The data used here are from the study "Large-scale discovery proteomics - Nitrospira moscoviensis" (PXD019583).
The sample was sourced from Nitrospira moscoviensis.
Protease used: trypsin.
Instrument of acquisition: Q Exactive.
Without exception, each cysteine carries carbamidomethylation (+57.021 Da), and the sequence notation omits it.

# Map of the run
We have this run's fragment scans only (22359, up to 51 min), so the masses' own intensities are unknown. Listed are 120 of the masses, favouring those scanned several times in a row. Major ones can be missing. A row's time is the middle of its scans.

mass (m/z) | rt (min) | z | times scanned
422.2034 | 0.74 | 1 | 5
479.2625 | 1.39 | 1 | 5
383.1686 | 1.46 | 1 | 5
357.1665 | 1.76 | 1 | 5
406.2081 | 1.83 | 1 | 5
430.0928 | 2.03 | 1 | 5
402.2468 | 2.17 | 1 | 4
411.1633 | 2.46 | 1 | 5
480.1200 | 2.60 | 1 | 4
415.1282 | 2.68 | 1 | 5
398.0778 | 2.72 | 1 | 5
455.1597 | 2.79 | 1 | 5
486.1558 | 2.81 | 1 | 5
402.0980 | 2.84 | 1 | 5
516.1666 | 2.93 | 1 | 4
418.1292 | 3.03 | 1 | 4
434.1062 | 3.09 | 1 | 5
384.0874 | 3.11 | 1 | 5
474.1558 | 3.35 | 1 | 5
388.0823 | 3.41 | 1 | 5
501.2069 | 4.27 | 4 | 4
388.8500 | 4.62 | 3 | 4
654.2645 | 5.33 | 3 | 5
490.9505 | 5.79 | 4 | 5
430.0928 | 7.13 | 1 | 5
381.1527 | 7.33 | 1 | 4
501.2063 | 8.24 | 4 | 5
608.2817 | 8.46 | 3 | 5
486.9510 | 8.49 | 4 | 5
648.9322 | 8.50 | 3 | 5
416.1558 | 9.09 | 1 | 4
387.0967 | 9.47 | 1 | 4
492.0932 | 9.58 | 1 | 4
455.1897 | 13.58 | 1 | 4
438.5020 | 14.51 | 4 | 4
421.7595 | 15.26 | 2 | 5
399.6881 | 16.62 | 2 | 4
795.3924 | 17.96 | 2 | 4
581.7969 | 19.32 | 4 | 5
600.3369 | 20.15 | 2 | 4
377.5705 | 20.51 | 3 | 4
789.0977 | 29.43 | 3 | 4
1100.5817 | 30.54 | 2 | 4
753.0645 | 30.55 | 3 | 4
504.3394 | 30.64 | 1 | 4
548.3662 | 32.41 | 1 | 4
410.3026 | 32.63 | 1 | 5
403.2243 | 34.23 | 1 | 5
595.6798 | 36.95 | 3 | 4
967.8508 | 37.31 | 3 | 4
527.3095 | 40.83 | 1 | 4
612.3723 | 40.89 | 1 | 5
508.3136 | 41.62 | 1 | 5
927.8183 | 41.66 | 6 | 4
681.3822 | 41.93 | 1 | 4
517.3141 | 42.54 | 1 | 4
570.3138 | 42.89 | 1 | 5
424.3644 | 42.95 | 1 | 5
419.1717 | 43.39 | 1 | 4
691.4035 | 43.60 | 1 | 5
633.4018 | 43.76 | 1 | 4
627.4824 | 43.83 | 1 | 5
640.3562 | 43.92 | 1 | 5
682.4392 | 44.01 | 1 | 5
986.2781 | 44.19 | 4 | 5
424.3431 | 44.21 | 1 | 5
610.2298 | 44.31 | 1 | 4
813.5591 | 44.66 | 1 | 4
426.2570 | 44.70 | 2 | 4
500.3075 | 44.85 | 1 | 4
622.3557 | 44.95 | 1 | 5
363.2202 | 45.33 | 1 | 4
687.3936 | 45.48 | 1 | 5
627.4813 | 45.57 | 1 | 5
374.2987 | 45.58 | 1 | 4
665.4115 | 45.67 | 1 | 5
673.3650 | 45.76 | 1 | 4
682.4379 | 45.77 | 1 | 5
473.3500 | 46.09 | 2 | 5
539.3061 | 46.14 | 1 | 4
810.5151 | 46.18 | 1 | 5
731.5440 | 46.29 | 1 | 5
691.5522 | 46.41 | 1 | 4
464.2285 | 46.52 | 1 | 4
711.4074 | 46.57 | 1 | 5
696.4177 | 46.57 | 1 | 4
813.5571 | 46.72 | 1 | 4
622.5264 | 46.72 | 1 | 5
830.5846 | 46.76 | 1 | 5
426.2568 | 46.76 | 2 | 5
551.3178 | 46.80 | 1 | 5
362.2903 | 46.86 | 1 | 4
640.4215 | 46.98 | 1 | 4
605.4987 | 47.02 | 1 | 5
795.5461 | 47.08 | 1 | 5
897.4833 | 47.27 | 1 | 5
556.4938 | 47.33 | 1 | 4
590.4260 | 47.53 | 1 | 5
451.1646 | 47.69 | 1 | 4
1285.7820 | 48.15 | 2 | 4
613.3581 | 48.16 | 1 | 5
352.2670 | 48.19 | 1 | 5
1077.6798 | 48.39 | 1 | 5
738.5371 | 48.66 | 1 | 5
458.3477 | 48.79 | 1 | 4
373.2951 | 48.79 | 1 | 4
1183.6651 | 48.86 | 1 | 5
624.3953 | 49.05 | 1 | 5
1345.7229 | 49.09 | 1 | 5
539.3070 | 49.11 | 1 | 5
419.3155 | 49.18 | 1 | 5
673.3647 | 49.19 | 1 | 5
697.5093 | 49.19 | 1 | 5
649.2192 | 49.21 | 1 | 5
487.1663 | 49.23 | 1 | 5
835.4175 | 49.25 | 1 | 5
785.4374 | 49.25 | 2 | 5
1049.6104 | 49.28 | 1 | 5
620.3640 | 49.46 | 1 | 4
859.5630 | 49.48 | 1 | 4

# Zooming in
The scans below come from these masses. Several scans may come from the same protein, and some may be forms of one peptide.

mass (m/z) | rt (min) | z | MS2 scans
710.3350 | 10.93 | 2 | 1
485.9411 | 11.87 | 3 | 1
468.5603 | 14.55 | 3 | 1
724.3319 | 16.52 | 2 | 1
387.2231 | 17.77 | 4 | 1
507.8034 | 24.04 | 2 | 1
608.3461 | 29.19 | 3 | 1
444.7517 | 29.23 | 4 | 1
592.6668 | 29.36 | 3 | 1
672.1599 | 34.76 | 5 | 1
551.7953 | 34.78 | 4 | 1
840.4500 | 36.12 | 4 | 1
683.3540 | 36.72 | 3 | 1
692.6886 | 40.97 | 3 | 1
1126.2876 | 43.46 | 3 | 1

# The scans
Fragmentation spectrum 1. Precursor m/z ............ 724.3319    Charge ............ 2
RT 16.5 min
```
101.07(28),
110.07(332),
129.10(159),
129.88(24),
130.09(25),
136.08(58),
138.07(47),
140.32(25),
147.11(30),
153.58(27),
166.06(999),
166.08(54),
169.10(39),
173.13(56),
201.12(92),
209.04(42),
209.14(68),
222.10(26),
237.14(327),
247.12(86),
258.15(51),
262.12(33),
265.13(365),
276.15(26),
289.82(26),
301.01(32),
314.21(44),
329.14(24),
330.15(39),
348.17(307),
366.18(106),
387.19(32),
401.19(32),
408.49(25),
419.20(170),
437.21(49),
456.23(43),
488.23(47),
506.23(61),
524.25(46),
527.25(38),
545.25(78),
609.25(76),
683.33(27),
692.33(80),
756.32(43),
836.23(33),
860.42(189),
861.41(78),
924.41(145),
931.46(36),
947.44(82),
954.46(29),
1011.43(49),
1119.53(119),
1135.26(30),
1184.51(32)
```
Assigned peaks: H immonium = 110.07 | y1-H2O = 129.10 | y1-NH3 = 130.09 | a1 = 138.07 | y1 = 147.11 | b1 = 166.06 | int(PA) = 169.10 | int(VT-CO) = 173.13 | int(VT) = 201.12 | a2 = 237.14 | b2-H2O = 247.12 | y2-H2O = 258.15 | b2 = 265.13 | y2 = 276.15 | b3-H2O = 348.17 | b3 = 366.18 | y3-H2O = 387.19 | b4-H2O = 419.20 | b4 = 437.21 | y9++ = 506.23 | b5 = 524.25 | y5-CH4SO = 545.25 | y5 = 609.25 | b7 = 692.33 | y6 = 756.32 | y8-CH4SO = 860.42 | y8 = 924.41 | y9 = 1011.43 | y11-CH4SO = 1119.53
Interpretation: (fo)-HVTASPAFGM(ox)EEK (0.90)

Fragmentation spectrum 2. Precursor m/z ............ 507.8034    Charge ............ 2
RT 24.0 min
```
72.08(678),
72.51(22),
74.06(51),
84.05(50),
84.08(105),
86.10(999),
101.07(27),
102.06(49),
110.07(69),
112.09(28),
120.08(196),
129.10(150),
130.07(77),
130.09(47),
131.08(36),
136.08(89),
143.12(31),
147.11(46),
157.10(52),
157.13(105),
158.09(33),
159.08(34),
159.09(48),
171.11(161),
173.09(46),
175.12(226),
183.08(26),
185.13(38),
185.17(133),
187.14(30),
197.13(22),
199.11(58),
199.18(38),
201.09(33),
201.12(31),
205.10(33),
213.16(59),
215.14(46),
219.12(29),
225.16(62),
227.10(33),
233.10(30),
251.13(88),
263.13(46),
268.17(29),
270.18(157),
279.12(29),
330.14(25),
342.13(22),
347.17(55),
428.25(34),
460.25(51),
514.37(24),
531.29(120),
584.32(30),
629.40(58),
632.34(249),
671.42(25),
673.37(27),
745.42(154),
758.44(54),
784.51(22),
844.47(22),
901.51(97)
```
Assigned peaks: V immonium = 72.08 | T immonium = 74.06 | L/I immonium = 86.10 | R-NH3 immonium = 112.09 | int(GV-CO) = 129.10 | a2 = 143.12 | int(GV) = 157.10 | int(AL-CO) = 157.13 | y1-NH3 = 158.09 | b2 = 171.11 | int(TA) = 173.09 | y1 = 175.12 | int(AL) = 185.13 | int(VL-CO) = 185.17 | int(LT-CO) = 187.14 | int(LT-H2O) = 197.13 | int(VL) = 213.16 | int(LT) = 215.14 | b3 = 270.18 | y3-NH3 = 330.14 | y3 = 347.17 | y4 = 460.25 | y5 = 531.29 | y6 = 632.34 | y7 = 745.42 | y9 = 901.51
Interpretation: IGVLTALGDR (0.99)

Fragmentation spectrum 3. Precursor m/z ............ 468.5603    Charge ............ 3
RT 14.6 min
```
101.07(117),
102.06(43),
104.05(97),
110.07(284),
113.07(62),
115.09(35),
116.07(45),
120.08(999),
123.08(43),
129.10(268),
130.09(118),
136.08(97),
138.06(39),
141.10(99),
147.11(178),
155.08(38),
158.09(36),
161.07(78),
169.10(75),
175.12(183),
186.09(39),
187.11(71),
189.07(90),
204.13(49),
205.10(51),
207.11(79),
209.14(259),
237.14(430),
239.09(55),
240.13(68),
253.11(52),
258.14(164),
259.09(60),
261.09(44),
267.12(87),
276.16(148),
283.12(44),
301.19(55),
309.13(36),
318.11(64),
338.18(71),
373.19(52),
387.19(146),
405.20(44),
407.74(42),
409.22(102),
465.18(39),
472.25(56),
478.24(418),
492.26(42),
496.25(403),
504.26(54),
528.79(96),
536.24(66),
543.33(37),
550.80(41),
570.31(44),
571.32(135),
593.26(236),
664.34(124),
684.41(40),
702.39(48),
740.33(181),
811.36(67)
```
Assigned peaks: E immonium = 102.06 | M immonium = 104.05 | H immonium = 110.07 | F immonium = 120.08 | y1-H2O = 129.10 | y1-NH3 = 130.09 | int(PA-CO) = 141.10 | y1 = 147.11 | int(GM-CO) = 161.07 | int(PA) = 169.10 | int(GM) = 189.07 | int(FG) = 205.10 | a2 = 209.14 | b2 = 237.14 | y2-H2O = 258.14 | int(EE) = 259.09 | int(ME) = 261.09 | y2 = 276.16 | int(GME) = 318.11 | b3 = 338.18 | int(PAFG) = 373.19 | y3-H2O = 387.19 | y3 = 405.20 | b4 = 409.22 | int(FGME) = 465.18 | b5-H2O = 478.24 | b5 = 496.25 | y4 = 536.24 | y5 = 593.26 | b7 = 664.34 | y6 = 740.33 | y7 = 811.36
Interpretation: HVTASPAFGMEEK (0.99)

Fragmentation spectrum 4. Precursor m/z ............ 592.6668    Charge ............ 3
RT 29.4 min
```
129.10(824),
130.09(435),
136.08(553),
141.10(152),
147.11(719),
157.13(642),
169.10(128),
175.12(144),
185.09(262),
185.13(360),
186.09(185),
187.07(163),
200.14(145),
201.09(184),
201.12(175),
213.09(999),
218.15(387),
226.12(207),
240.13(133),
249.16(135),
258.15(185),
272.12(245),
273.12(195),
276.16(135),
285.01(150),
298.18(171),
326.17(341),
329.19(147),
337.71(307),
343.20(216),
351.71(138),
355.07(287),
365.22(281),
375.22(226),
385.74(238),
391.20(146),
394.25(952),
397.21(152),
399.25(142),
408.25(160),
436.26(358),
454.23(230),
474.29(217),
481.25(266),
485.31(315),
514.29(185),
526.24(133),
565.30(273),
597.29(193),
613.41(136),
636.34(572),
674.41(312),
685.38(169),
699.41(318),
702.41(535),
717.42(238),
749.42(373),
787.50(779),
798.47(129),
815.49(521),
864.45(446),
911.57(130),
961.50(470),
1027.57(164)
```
Assigned peaks: y1-H2O = 129.10 | y1-NH3 = 130.09 | y1 = 147.11 | y2-H2O = 200.14 | y2-NH3 = 201.12 | y2 = 218.15 | b2-NH3 = 226.12 | int(AEA) = 272.12 | int(LPD) = 326.17 | b6-NH3++ = 343.20 | b6++ = 351.71 | y3 = 365.22 | int(PDIA) = 397.21 | b3 = 399.25 | b7++ = 408.25 | y4 = 436.26 | y9++ = 481.25 | b9++ = 514.29 | y5 = 565.30 | int(PDIAEA) = 597.29 | y6 = 636.34 | a6 = 674.41 | b6-NH3 = 685.38 | b6 = 702.41 | y7 = 749.42 | a7 = 787.50 | b7-NH3 = 798.47 | b7 = 815.49 | y8 = 864.45 | y9 = 961.50 | b9 = 1027.57
Interpretation: KNRVGFLPDIAEAFAK (0.99)

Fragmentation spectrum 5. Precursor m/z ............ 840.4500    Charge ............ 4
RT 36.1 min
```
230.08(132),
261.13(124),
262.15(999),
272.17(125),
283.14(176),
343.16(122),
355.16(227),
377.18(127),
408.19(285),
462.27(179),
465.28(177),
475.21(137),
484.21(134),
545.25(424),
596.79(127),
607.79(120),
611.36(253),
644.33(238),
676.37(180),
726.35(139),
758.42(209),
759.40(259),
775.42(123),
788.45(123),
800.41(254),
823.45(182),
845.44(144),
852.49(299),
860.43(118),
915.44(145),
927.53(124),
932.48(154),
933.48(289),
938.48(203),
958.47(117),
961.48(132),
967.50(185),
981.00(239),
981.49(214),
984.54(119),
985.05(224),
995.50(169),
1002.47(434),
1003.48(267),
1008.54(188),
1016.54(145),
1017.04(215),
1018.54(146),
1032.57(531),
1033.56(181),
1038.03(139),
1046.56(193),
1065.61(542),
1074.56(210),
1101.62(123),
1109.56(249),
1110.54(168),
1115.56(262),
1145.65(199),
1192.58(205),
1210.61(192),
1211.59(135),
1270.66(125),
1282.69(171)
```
Assigned peaks: y4 = 462.27 | y6 = 676.37 | y7-NH3 = 758.42 | y7 = 775.42 | b16++ = 860.43 | a8 = 933.48 | b8 = 961.48 | b18++ = 981.00 | y10 = 1032.57 | y11 = 1145.65 | y12 = 1282.69
Interpretation: RDVDVTFQHDAGHLAGLQIHIGSIVVDSTVR isolated at M+3 (0.85)

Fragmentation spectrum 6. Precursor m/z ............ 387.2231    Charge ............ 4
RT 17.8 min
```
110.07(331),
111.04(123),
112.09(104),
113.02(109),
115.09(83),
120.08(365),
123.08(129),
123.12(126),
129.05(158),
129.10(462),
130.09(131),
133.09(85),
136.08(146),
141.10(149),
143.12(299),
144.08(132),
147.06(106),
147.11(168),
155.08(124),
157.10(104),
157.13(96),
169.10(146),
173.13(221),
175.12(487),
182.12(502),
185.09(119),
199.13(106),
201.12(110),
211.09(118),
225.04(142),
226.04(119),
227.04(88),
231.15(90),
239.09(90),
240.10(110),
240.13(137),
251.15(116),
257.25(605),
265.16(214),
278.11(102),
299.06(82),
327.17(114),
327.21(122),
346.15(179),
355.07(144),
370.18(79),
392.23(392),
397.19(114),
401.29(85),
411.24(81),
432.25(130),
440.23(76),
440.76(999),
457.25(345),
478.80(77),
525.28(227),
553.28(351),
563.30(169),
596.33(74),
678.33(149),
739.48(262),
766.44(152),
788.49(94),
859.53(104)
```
Assigned peaks: R-NH3 immonium = 112.09 | F immonium = 120.08 | Y immonium = 136.08 | y1 = 175.12 | int(YGG) = 278.11 | y7++ = 392.23 | y8-NH3++ = 432.25 | y4-NH3 = 440.23 | y8++ = 440.76 | y4 = 457.25 | a5 = 525.28 | b5 = 553.28 | y7-NH3 = 766.44
Interpretation: KYGGFIPGIRPGQR (0.90)

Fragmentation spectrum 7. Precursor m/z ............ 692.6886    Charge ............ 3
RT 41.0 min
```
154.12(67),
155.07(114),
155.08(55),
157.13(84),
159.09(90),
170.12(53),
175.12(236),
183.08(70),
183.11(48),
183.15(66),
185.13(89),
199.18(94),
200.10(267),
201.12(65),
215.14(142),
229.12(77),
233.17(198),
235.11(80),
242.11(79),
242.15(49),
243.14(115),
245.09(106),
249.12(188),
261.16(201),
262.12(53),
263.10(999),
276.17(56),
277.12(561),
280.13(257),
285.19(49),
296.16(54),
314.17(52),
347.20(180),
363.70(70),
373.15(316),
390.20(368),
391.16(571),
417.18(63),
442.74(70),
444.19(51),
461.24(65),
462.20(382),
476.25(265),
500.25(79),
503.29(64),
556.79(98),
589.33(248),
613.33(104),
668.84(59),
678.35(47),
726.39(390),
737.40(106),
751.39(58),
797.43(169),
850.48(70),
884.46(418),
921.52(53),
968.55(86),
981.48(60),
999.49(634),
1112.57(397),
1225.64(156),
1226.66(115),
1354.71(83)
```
Assigned peaks: int(AL-CO) = 157.13 | y1 = 175.12 | int(AL) = 185.13 | int(AQ) = 200.10 | int(LD-CO) = 201.12 | int(EL-CO) = 215.14 | int(LD) = 229.12 | int(LF-CO) = 233.17 | a2 = 235.11 | int(EL) = 243.14 | b2-H2O = 245.09 | int(FE-CO) = 249.12 | int(LF) = 261.16 | b2 = 263.10 | y2 = 276.17 | int(FE) = 277.12 | int(IEA-H2O) = 296.16 | int(IEA) = 314.17 | y3 = 347.20 | y6++ = 363.70 | b3-H2O = 373.15 | int(LFE) = 390.20 | b3 = 391.16 | y8++ = 442.74 | b4-H2O = 444.19 | int(ALFE) = 461.24 | b4 = 462.20 | y4 = 476.25 | y9++ = 500.25 | int(LFEL) = 503.29 | y10++ = 556.79 | y5 = 589.33 | y11++ = 613.33 | y12-H2O++ = 668.84 | y6 = 726.39 | y13++ = 751.39 | y7 = 797.43 | y8 = 884.46 | y9-H2O = 981.48 | y9 = 999.49 | y10 = 1112.57 | y12 = 1354.71
Interpretation: (fo)-YAQALFELLDSAHIEATR (0.85)

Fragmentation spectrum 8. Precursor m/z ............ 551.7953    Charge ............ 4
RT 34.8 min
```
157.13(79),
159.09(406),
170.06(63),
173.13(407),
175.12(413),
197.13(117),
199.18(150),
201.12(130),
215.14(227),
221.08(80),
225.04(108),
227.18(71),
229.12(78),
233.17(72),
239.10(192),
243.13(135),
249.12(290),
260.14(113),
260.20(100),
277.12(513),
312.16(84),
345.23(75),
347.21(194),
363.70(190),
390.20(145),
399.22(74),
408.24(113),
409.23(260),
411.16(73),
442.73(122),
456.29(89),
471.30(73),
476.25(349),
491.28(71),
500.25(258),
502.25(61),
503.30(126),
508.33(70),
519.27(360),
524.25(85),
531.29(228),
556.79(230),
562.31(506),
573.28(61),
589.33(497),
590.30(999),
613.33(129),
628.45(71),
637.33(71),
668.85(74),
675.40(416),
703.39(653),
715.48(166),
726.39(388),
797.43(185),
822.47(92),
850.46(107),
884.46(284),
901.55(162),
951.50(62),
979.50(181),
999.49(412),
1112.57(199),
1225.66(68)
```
Relative to scan 7, this peptide measures about 128.11 Da heavier. Recurring here: that scan's y6++, y7, y8, y9, y9++, y10, y10++ and y11++. Shifted by that mass: scan 7's b3 to 519.27 (b4 here), b4 to 590.30 (b5 here).
Assigned peaks: y1 = 175.12 | int(LD-CO) = 201.12 | int(EL-CO) = 215.14 | int(LL) = 227.18 | int(LD) = 229.12 | int(EL) = 243.13 | int(FE-CO) = 249.12 | b4++ = 260.14 | int(FE) = 277.12 | y3 = 347.21 | y6++ = 363.70 | int(LFE) = 390.20 | y7++ = 399.22 | int(DSAH) = 411.16 | y4 = 476.25 | a4 = 491.28 | y9++ = 500.25 | b4-NH3 = 502.25 | b4 = 519.27 | y10++ = 556.79 | a5 = 562.31 | b5-NH3 = 573.28 | y5 = 589.33 | b5 = 590.30 | y11++ = 613.33 | y12-H2O++ = 668.85 | a6 = 675.40 | b6 = 703.39 | y6 = 726.39 | y7 = 797.43 | a7 = 822.47 | b7 = 850.46 | y8 = 884.46 | a8 = 951.50 | b8 = 979.50 | y9 = 999.49 | y10 = 1112.57 | y11 = 1225.66
Interpretation: RYAQALFELLDSAHIEATR (0.99)

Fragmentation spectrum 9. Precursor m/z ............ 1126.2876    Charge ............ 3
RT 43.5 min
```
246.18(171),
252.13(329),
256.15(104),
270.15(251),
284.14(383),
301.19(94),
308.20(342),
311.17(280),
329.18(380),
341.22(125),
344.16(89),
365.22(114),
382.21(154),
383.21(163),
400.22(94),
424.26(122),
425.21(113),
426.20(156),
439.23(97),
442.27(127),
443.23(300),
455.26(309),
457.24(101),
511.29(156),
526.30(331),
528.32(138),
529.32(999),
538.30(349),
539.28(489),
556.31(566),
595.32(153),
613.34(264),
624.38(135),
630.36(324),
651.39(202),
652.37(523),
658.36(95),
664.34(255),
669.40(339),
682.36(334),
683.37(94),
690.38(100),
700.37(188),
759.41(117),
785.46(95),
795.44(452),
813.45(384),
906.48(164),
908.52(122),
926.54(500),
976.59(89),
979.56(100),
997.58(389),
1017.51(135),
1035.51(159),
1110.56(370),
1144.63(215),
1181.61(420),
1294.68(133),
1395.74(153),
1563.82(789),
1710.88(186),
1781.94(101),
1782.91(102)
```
Assigned peaks: y2 = 246.18 | int(PAT-H2O) = 252.13 | int(PW-CO) = 256.15 | int(PAT) = 270.15 | int(PW) = 284.14 | a3 = 301.19 | int(IPP) = 308.20 | b3-H2O = 311.17 | b3 = 329.18 | int(AGVI) = 341.22 | int(NTAG) = 344.16 | b4-H2O = 382.21 | int(PWV) = 383.21 | b4 = 400.22 | b5-H2O = 439.23 | int(PPIF) = 455.26 | b5 = 457.24 | int(PATIAG) = 511.29 | int(PPIFA) = 526.30 | a6 = 528.32 | y4 = 529.32 | b6-H2O = 538.30 | b6-NH3 = 539.28 | b6 = 556.31 | y5-NH3 = 613.34 | y5 = 630.36 | b7-H2O = 651.39 | b7-NH3 = 652.37 | b7 = 669.40 | y6 = 759.41 | y7 = 906.48 | b10 = 976.59 | y9 = 1110.56 | y10 = 1181.61 | y11 = 1294.68 | y12 = 1395.74 | y14 = 1563.82 | y15 = 1710.88 | y16 = 1781.94
Interpretation: INTAGVIPPIFASSIIAFPATIAGFFETPWVK isolated at M+1 (0.99)

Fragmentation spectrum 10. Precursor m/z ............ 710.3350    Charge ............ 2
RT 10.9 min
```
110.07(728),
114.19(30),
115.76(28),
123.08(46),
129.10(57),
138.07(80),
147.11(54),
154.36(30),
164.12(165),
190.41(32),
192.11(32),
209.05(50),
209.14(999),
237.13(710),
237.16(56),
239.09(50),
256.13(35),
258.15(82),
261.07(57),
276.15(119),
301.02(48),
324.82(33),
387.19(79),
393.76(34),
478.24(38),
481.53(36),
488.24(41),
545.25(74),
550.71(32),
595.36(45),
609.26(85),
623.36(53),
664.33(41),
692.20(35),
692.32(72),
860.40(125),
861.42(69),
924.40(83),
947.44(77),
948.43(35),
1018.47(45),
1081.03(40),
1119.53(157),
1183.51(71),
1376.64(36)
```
Against scan 3, the neutral mass is about 16.00 Da heavier. The peaks in common include that scan's b2 and y1. Shifted by that mass: scan 3's y5 to 609.26.
Assigned peaks: H immonium = 110.07 | y1-H2O = 129.10 | y1 = 147.11 | a2 = 209.14 | b2 = 237.13 | int(ASP) = 256.13 | y2-H2O = 258.15 | y3-H2O = 387.19 | b5-H2O = 478.24 | y5-CH4SO = 545.25 | y5 = 609.26 | y8 = 924.40 | y11-CH4SO = 1119.53 | y11 = 1183.51
Interpretation: HVTASPAFGM(ox)EEK (0.90)

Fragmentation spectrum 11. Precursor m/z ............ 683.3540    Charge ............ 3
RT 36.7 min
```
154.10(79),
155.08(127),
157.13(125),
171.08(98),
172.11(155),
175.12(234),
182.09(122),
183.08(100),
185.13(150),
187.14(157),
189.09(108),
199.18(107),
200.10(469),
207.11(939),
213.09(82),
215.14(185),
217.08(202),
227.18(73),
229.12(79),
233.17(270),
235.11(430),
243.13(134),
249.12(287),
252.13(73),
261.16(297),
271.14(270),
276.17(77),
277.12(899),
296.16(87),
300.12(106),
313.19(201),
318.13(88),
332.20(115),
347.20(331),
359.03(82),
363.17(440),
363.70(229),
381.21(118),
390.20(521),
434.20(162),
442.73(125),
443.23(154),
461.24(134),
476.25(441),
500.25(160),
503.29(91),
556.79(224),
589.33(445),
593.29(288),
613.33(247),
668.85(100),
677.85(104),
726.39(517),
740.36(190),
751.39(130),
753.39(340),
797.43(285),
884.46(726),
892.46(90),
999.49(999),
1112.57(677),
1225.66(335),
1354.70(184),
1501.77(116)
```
Against scan 7, this peptide measures about 28.00 Da lighter. Shared peaks include that scan's y8++, y9, y9++, y10, y10++, y11++, y12 and y13++. Moved by the same mass: that scan's b3 to 363.17, b4 to 434.20.
Assigned peaks: int(AL-CO) = 157.13 | int(AQ-CO) = 172.11 | y1 = 175.12 | int(AL) = 185.13 | int(LL-CO) = 199.18 | int(AQ) = 200.10 | a2 = 207.11 | int(EL-CO) = 215.14 | int(LL) = 227.18 | int(LD) = 229.12 | int(LF-CO) = 233.17 | b2 = 235.11 | int(EL) = 243.13 | int(FE-CO) = 249.12 | int(LF) = 261.16 | int(AQA) = 271.14 | y2 = 276.17 | int(FE) = 277.12 | int(QAL) = 313.19 | int(ALF) = 332.20 | y3 = 347.20 | b3 = 363.17 | y6++ = 363.70 | int(LFE) = 390.20 | b4 = 434.20 | y8++ = 442.73 | int(ALFE) = 461.24 | y4 = 476.25 | y9++ = 500.25 | int(LFEL) = 503.29 | y10++ = 556.79 | y5 = 589.33 | y11++ = 613.33 | y12-H2O++ = 668.85 | y12++ = 677.85 | y6 = 726.39 | y13++ = 751.39 | y7 = 797.43 | y8 = 884.46 | y9 = 999.49 | y10 = 1112.57 | y11 = 1225.66 | y12 = 1354.70 | y13 = 1501.77
Interpretation: YAQALFELLDSAHIEATR (0.99)
Probably co-isolated: TDTLQYLDPRDVVADYKFPDFSK, 4+, precursor 684.09. Ions: b2 = 217.08 | b3 = 318.13 | y3 = 381.21 | y5 = 593.29 | y6 = 740.36

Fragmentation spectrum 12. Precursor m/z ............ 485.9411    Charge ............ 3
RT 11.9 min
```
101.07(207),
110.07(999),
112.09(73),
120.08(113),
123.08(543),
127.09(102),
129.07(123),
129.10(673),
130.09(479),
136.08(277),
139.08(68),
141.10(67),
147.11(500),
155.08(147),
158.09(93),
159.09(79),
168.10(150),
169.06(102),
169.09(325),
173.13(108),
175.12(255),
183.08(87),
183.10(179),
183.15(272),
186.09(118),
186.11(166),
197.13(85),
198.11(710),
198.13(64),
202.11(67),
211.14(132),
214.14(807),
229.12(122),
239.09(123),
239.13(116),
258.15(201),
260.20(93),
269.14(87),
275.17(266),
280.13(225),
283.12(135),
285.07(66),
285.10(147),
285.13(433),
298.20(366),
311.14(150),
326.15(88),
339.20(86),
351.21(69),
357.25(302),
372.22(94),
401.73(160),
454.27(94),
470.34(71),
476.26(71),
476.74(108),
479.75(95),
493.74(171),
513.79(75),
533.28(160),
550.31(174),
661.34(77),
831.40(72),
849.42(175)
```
Assigned peaks: Q immonium = 101.07 | H immonium = 110.07 | R-NH3 immonium = 112.09 | y1-H2O = 129.10 | y1-NH3 = 130.09 | Y immonium = 136.08 | y1 = 147.11 | y2 = 260.20 | int(STH) = 326.15 | y3 = 357.25 | y4 = 470.34 | b4 = 476.26 | b9++ = 493.74 | b5 = 533.28 | b6 = 661.34 | b8 = 849.42
Interpretation: RVYGGQSTHIPLK (0.99)

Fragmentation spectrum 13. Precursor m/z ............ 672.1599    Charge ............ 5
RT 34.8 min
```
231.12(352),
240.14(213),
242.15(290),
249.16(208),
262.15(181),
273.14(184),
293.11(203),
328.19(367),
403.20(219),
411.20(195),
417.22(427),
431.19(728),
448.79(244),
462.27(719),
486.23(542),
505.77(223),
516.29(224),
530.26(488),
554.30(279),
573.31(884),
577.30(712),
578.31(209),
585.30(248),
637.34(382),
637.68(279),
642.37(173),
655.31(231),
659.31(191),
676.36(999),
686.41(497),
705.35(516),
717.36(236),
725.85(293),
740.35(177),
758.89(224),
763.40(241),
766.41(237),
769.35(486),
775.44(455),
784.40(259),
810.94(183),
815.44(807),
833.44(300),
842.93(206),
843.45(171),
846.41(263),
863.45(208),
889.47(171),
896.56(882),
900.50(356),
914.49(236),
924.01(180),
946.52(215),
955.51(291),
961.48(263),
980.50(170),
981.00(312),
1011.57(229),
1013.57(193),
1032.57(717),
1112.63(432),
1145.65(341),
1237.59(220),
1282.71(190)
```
Assigned peaks: int(LAG) = 242.15 | y4 = 462.27 | b4 = 486.23 | y5 = 577.30 | b5 = 585.30 | y6 = 676.36 | y7 = 775.44 | b8 = 961.48 | b18++ = 981.00 | y10 = 1032.57 | y11 = 1145.65 | y12 = 1282.71
Interpretation: RDVDVTFQHDAGHLAGLQIHIGSIVVDSTVR isolated at M+1 (0.90)

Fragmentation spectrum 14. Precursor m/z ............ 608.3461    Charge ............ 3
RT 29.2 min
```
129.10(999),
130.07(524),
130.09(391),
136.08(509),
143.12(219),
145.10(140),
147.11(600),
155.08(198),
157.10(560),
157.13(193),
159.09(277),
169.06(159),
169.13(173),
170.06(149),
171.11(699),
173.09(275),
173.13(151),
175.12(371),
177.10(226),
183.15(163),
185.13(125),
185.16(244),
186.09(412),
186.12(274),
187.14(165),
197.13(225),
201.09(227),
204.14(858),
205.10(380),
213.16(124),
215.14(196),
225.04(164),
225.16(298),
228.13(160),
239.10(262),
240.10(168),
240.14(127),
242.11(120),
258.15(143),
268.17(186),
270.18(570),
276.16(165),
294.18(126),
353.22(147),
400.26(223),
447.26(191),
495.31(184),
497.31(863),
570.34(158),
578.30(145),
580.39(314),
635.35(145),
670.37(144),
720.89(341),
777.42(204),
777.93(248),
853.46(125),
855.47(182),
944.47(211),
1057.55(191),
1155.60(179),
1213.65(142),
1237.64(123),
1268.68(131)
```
Against scan 2, the neutral mass is about 808.42 Da heavier. Shared peaks include that scan's b2 and b3. Moved by the same mass: that scan's y3 to 1155.60 (y11 here), y4 to 1268.68 (y12 here).
Assigned peaks: y1-H2O = 129.10 | y1-NH3 = 130.09 | a2 = 143.12 | y1 = 147.11 | b2 = 171.11 | y2-H2O = 186.12 | y2 = 204.14 | b3 = 270.18 | int(PPV) = 294.18 | y4 = 400.26 | y5 = 497.31 | y11++ = 578.30 | y13++ = 670.37 | y14++ = 720.89 | y15++ = 777.42 | y15++ M+1 = 777.93 | y17++ = 855.47 | y11 = 1155.60 | y12 = 1268.68
Interpretation: IGVLTALGDRLGCPPVGK (0.99)

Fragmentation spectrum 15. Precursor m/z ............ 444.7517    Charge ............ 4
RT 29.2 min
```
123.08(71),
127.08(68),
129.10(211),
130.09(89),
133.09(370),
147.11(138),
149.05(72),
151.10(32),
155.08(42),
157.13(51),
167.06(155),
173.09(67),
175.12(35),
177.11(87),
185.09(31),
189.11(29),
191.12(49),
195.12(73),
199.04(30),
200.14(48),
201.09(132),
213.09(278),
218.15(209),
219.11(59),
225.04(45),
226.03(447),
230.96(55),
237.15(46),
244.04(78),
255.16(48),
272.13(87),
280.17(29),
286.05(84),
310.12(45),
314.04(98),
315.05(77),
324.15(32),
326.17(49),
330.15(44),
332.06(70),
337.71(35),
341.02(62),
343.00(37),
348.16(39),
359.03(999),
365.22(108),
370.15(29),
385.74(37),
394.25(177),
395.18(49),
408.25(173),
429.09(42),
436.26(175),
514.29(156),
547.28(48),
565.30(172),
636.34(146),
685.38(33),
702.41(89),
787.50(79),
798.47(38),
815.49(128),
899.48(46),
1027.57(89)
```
The same neutral mass as scan 4, at another charge and at about the same time. The peaks in common include that scan's b9, b9++, y1, y2, y3, y4, y5 and y6.
Assigned peaks: y1-H2O = 129.10 | y1-NH3 = 130.09 | y1 = 147.11 | y2-H2O = 200.14 | y2 = 218.15 | int(AEA) = 272.13 | int(LPD) = 326.17 | int(EAF-H2O) = 330.15 | int(EAF) = 348.16 | y3 = 365.22 | b7++ = 408.25 | y4 = 436.26 | b9++ = 514.29 | y5-H2O = 547.28 | y5 = 565.30 | y6 = 636.34 | b6-NH3 = 685.38 | b6 = 702.41 | a7 = 787.50 | b7-NH3 = 798.47 | b7 = 815.49 | b9 = 1027.57
Interpretation: KNRVGFLPDIAEAFAK (0.99)

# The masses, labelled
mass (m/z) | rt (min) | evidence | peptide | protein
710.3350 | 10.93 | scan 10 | HVTASPAFGM(ox)EEK | atpH
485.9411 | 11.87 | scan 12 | RVYGGQSTHIPLK | secY
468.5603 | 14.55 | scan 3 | HVTASPAFGMEEK | atpH
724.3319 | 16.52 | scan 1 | (fo)-HVTASPAFGM(ox)EEK | atpH
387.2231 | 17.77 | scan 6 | KYGGFIPGIRPGQR | secY
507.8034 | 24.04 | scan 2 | IGVLTALGDR | atpH
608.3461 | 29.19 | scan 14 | IGVLTALGDRLGCPPVGK | atpH
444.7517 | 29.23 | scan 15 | KNRVGFLPDIAEAFAK | atpH
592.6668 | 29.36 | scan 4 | KNRVGFLPDIAEAFAK | atpH
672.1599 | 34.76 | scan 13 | RDVDVTFQHDAGHLAGLQIHIGSIVVDSTVR isolated at M+1 | atpH
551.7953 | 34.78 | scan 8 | RYAQALFELLDSAHIEATR | atpH
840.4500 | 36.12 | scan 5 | RDVDVTFQHDAGHLAGLQIHIGSIVVDSTVR isolated at M+3 | atpH
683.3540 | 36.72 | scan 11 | YAQALFELLDSAHIEATR | atpH
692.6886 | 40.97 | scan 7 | (fo)-YAQALFELLDSAHIEATR | atpH
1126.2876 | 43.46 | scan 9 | INTAGVIPPIFASSIIAFPATIAGFFETPWVK isolated at M+1 | secY

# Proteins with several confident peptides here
- Scans 1, 2, 3, 4, 5, 7, 8, 10, 11, 13, 14 and 15: 7 peptides of ATP synthase subunit delta (atpH, A0A0K2G789). These scans cover residues 28-46, 64-94, 103-118 and 155-185 of its 198 residues.
- Scans 6, 9 and 12: 3 peptides of Protein translocase subunit SecY (secY, A0A0K2G9W1). These scans cover residues 254-298 and 342-355 of its 439 residues.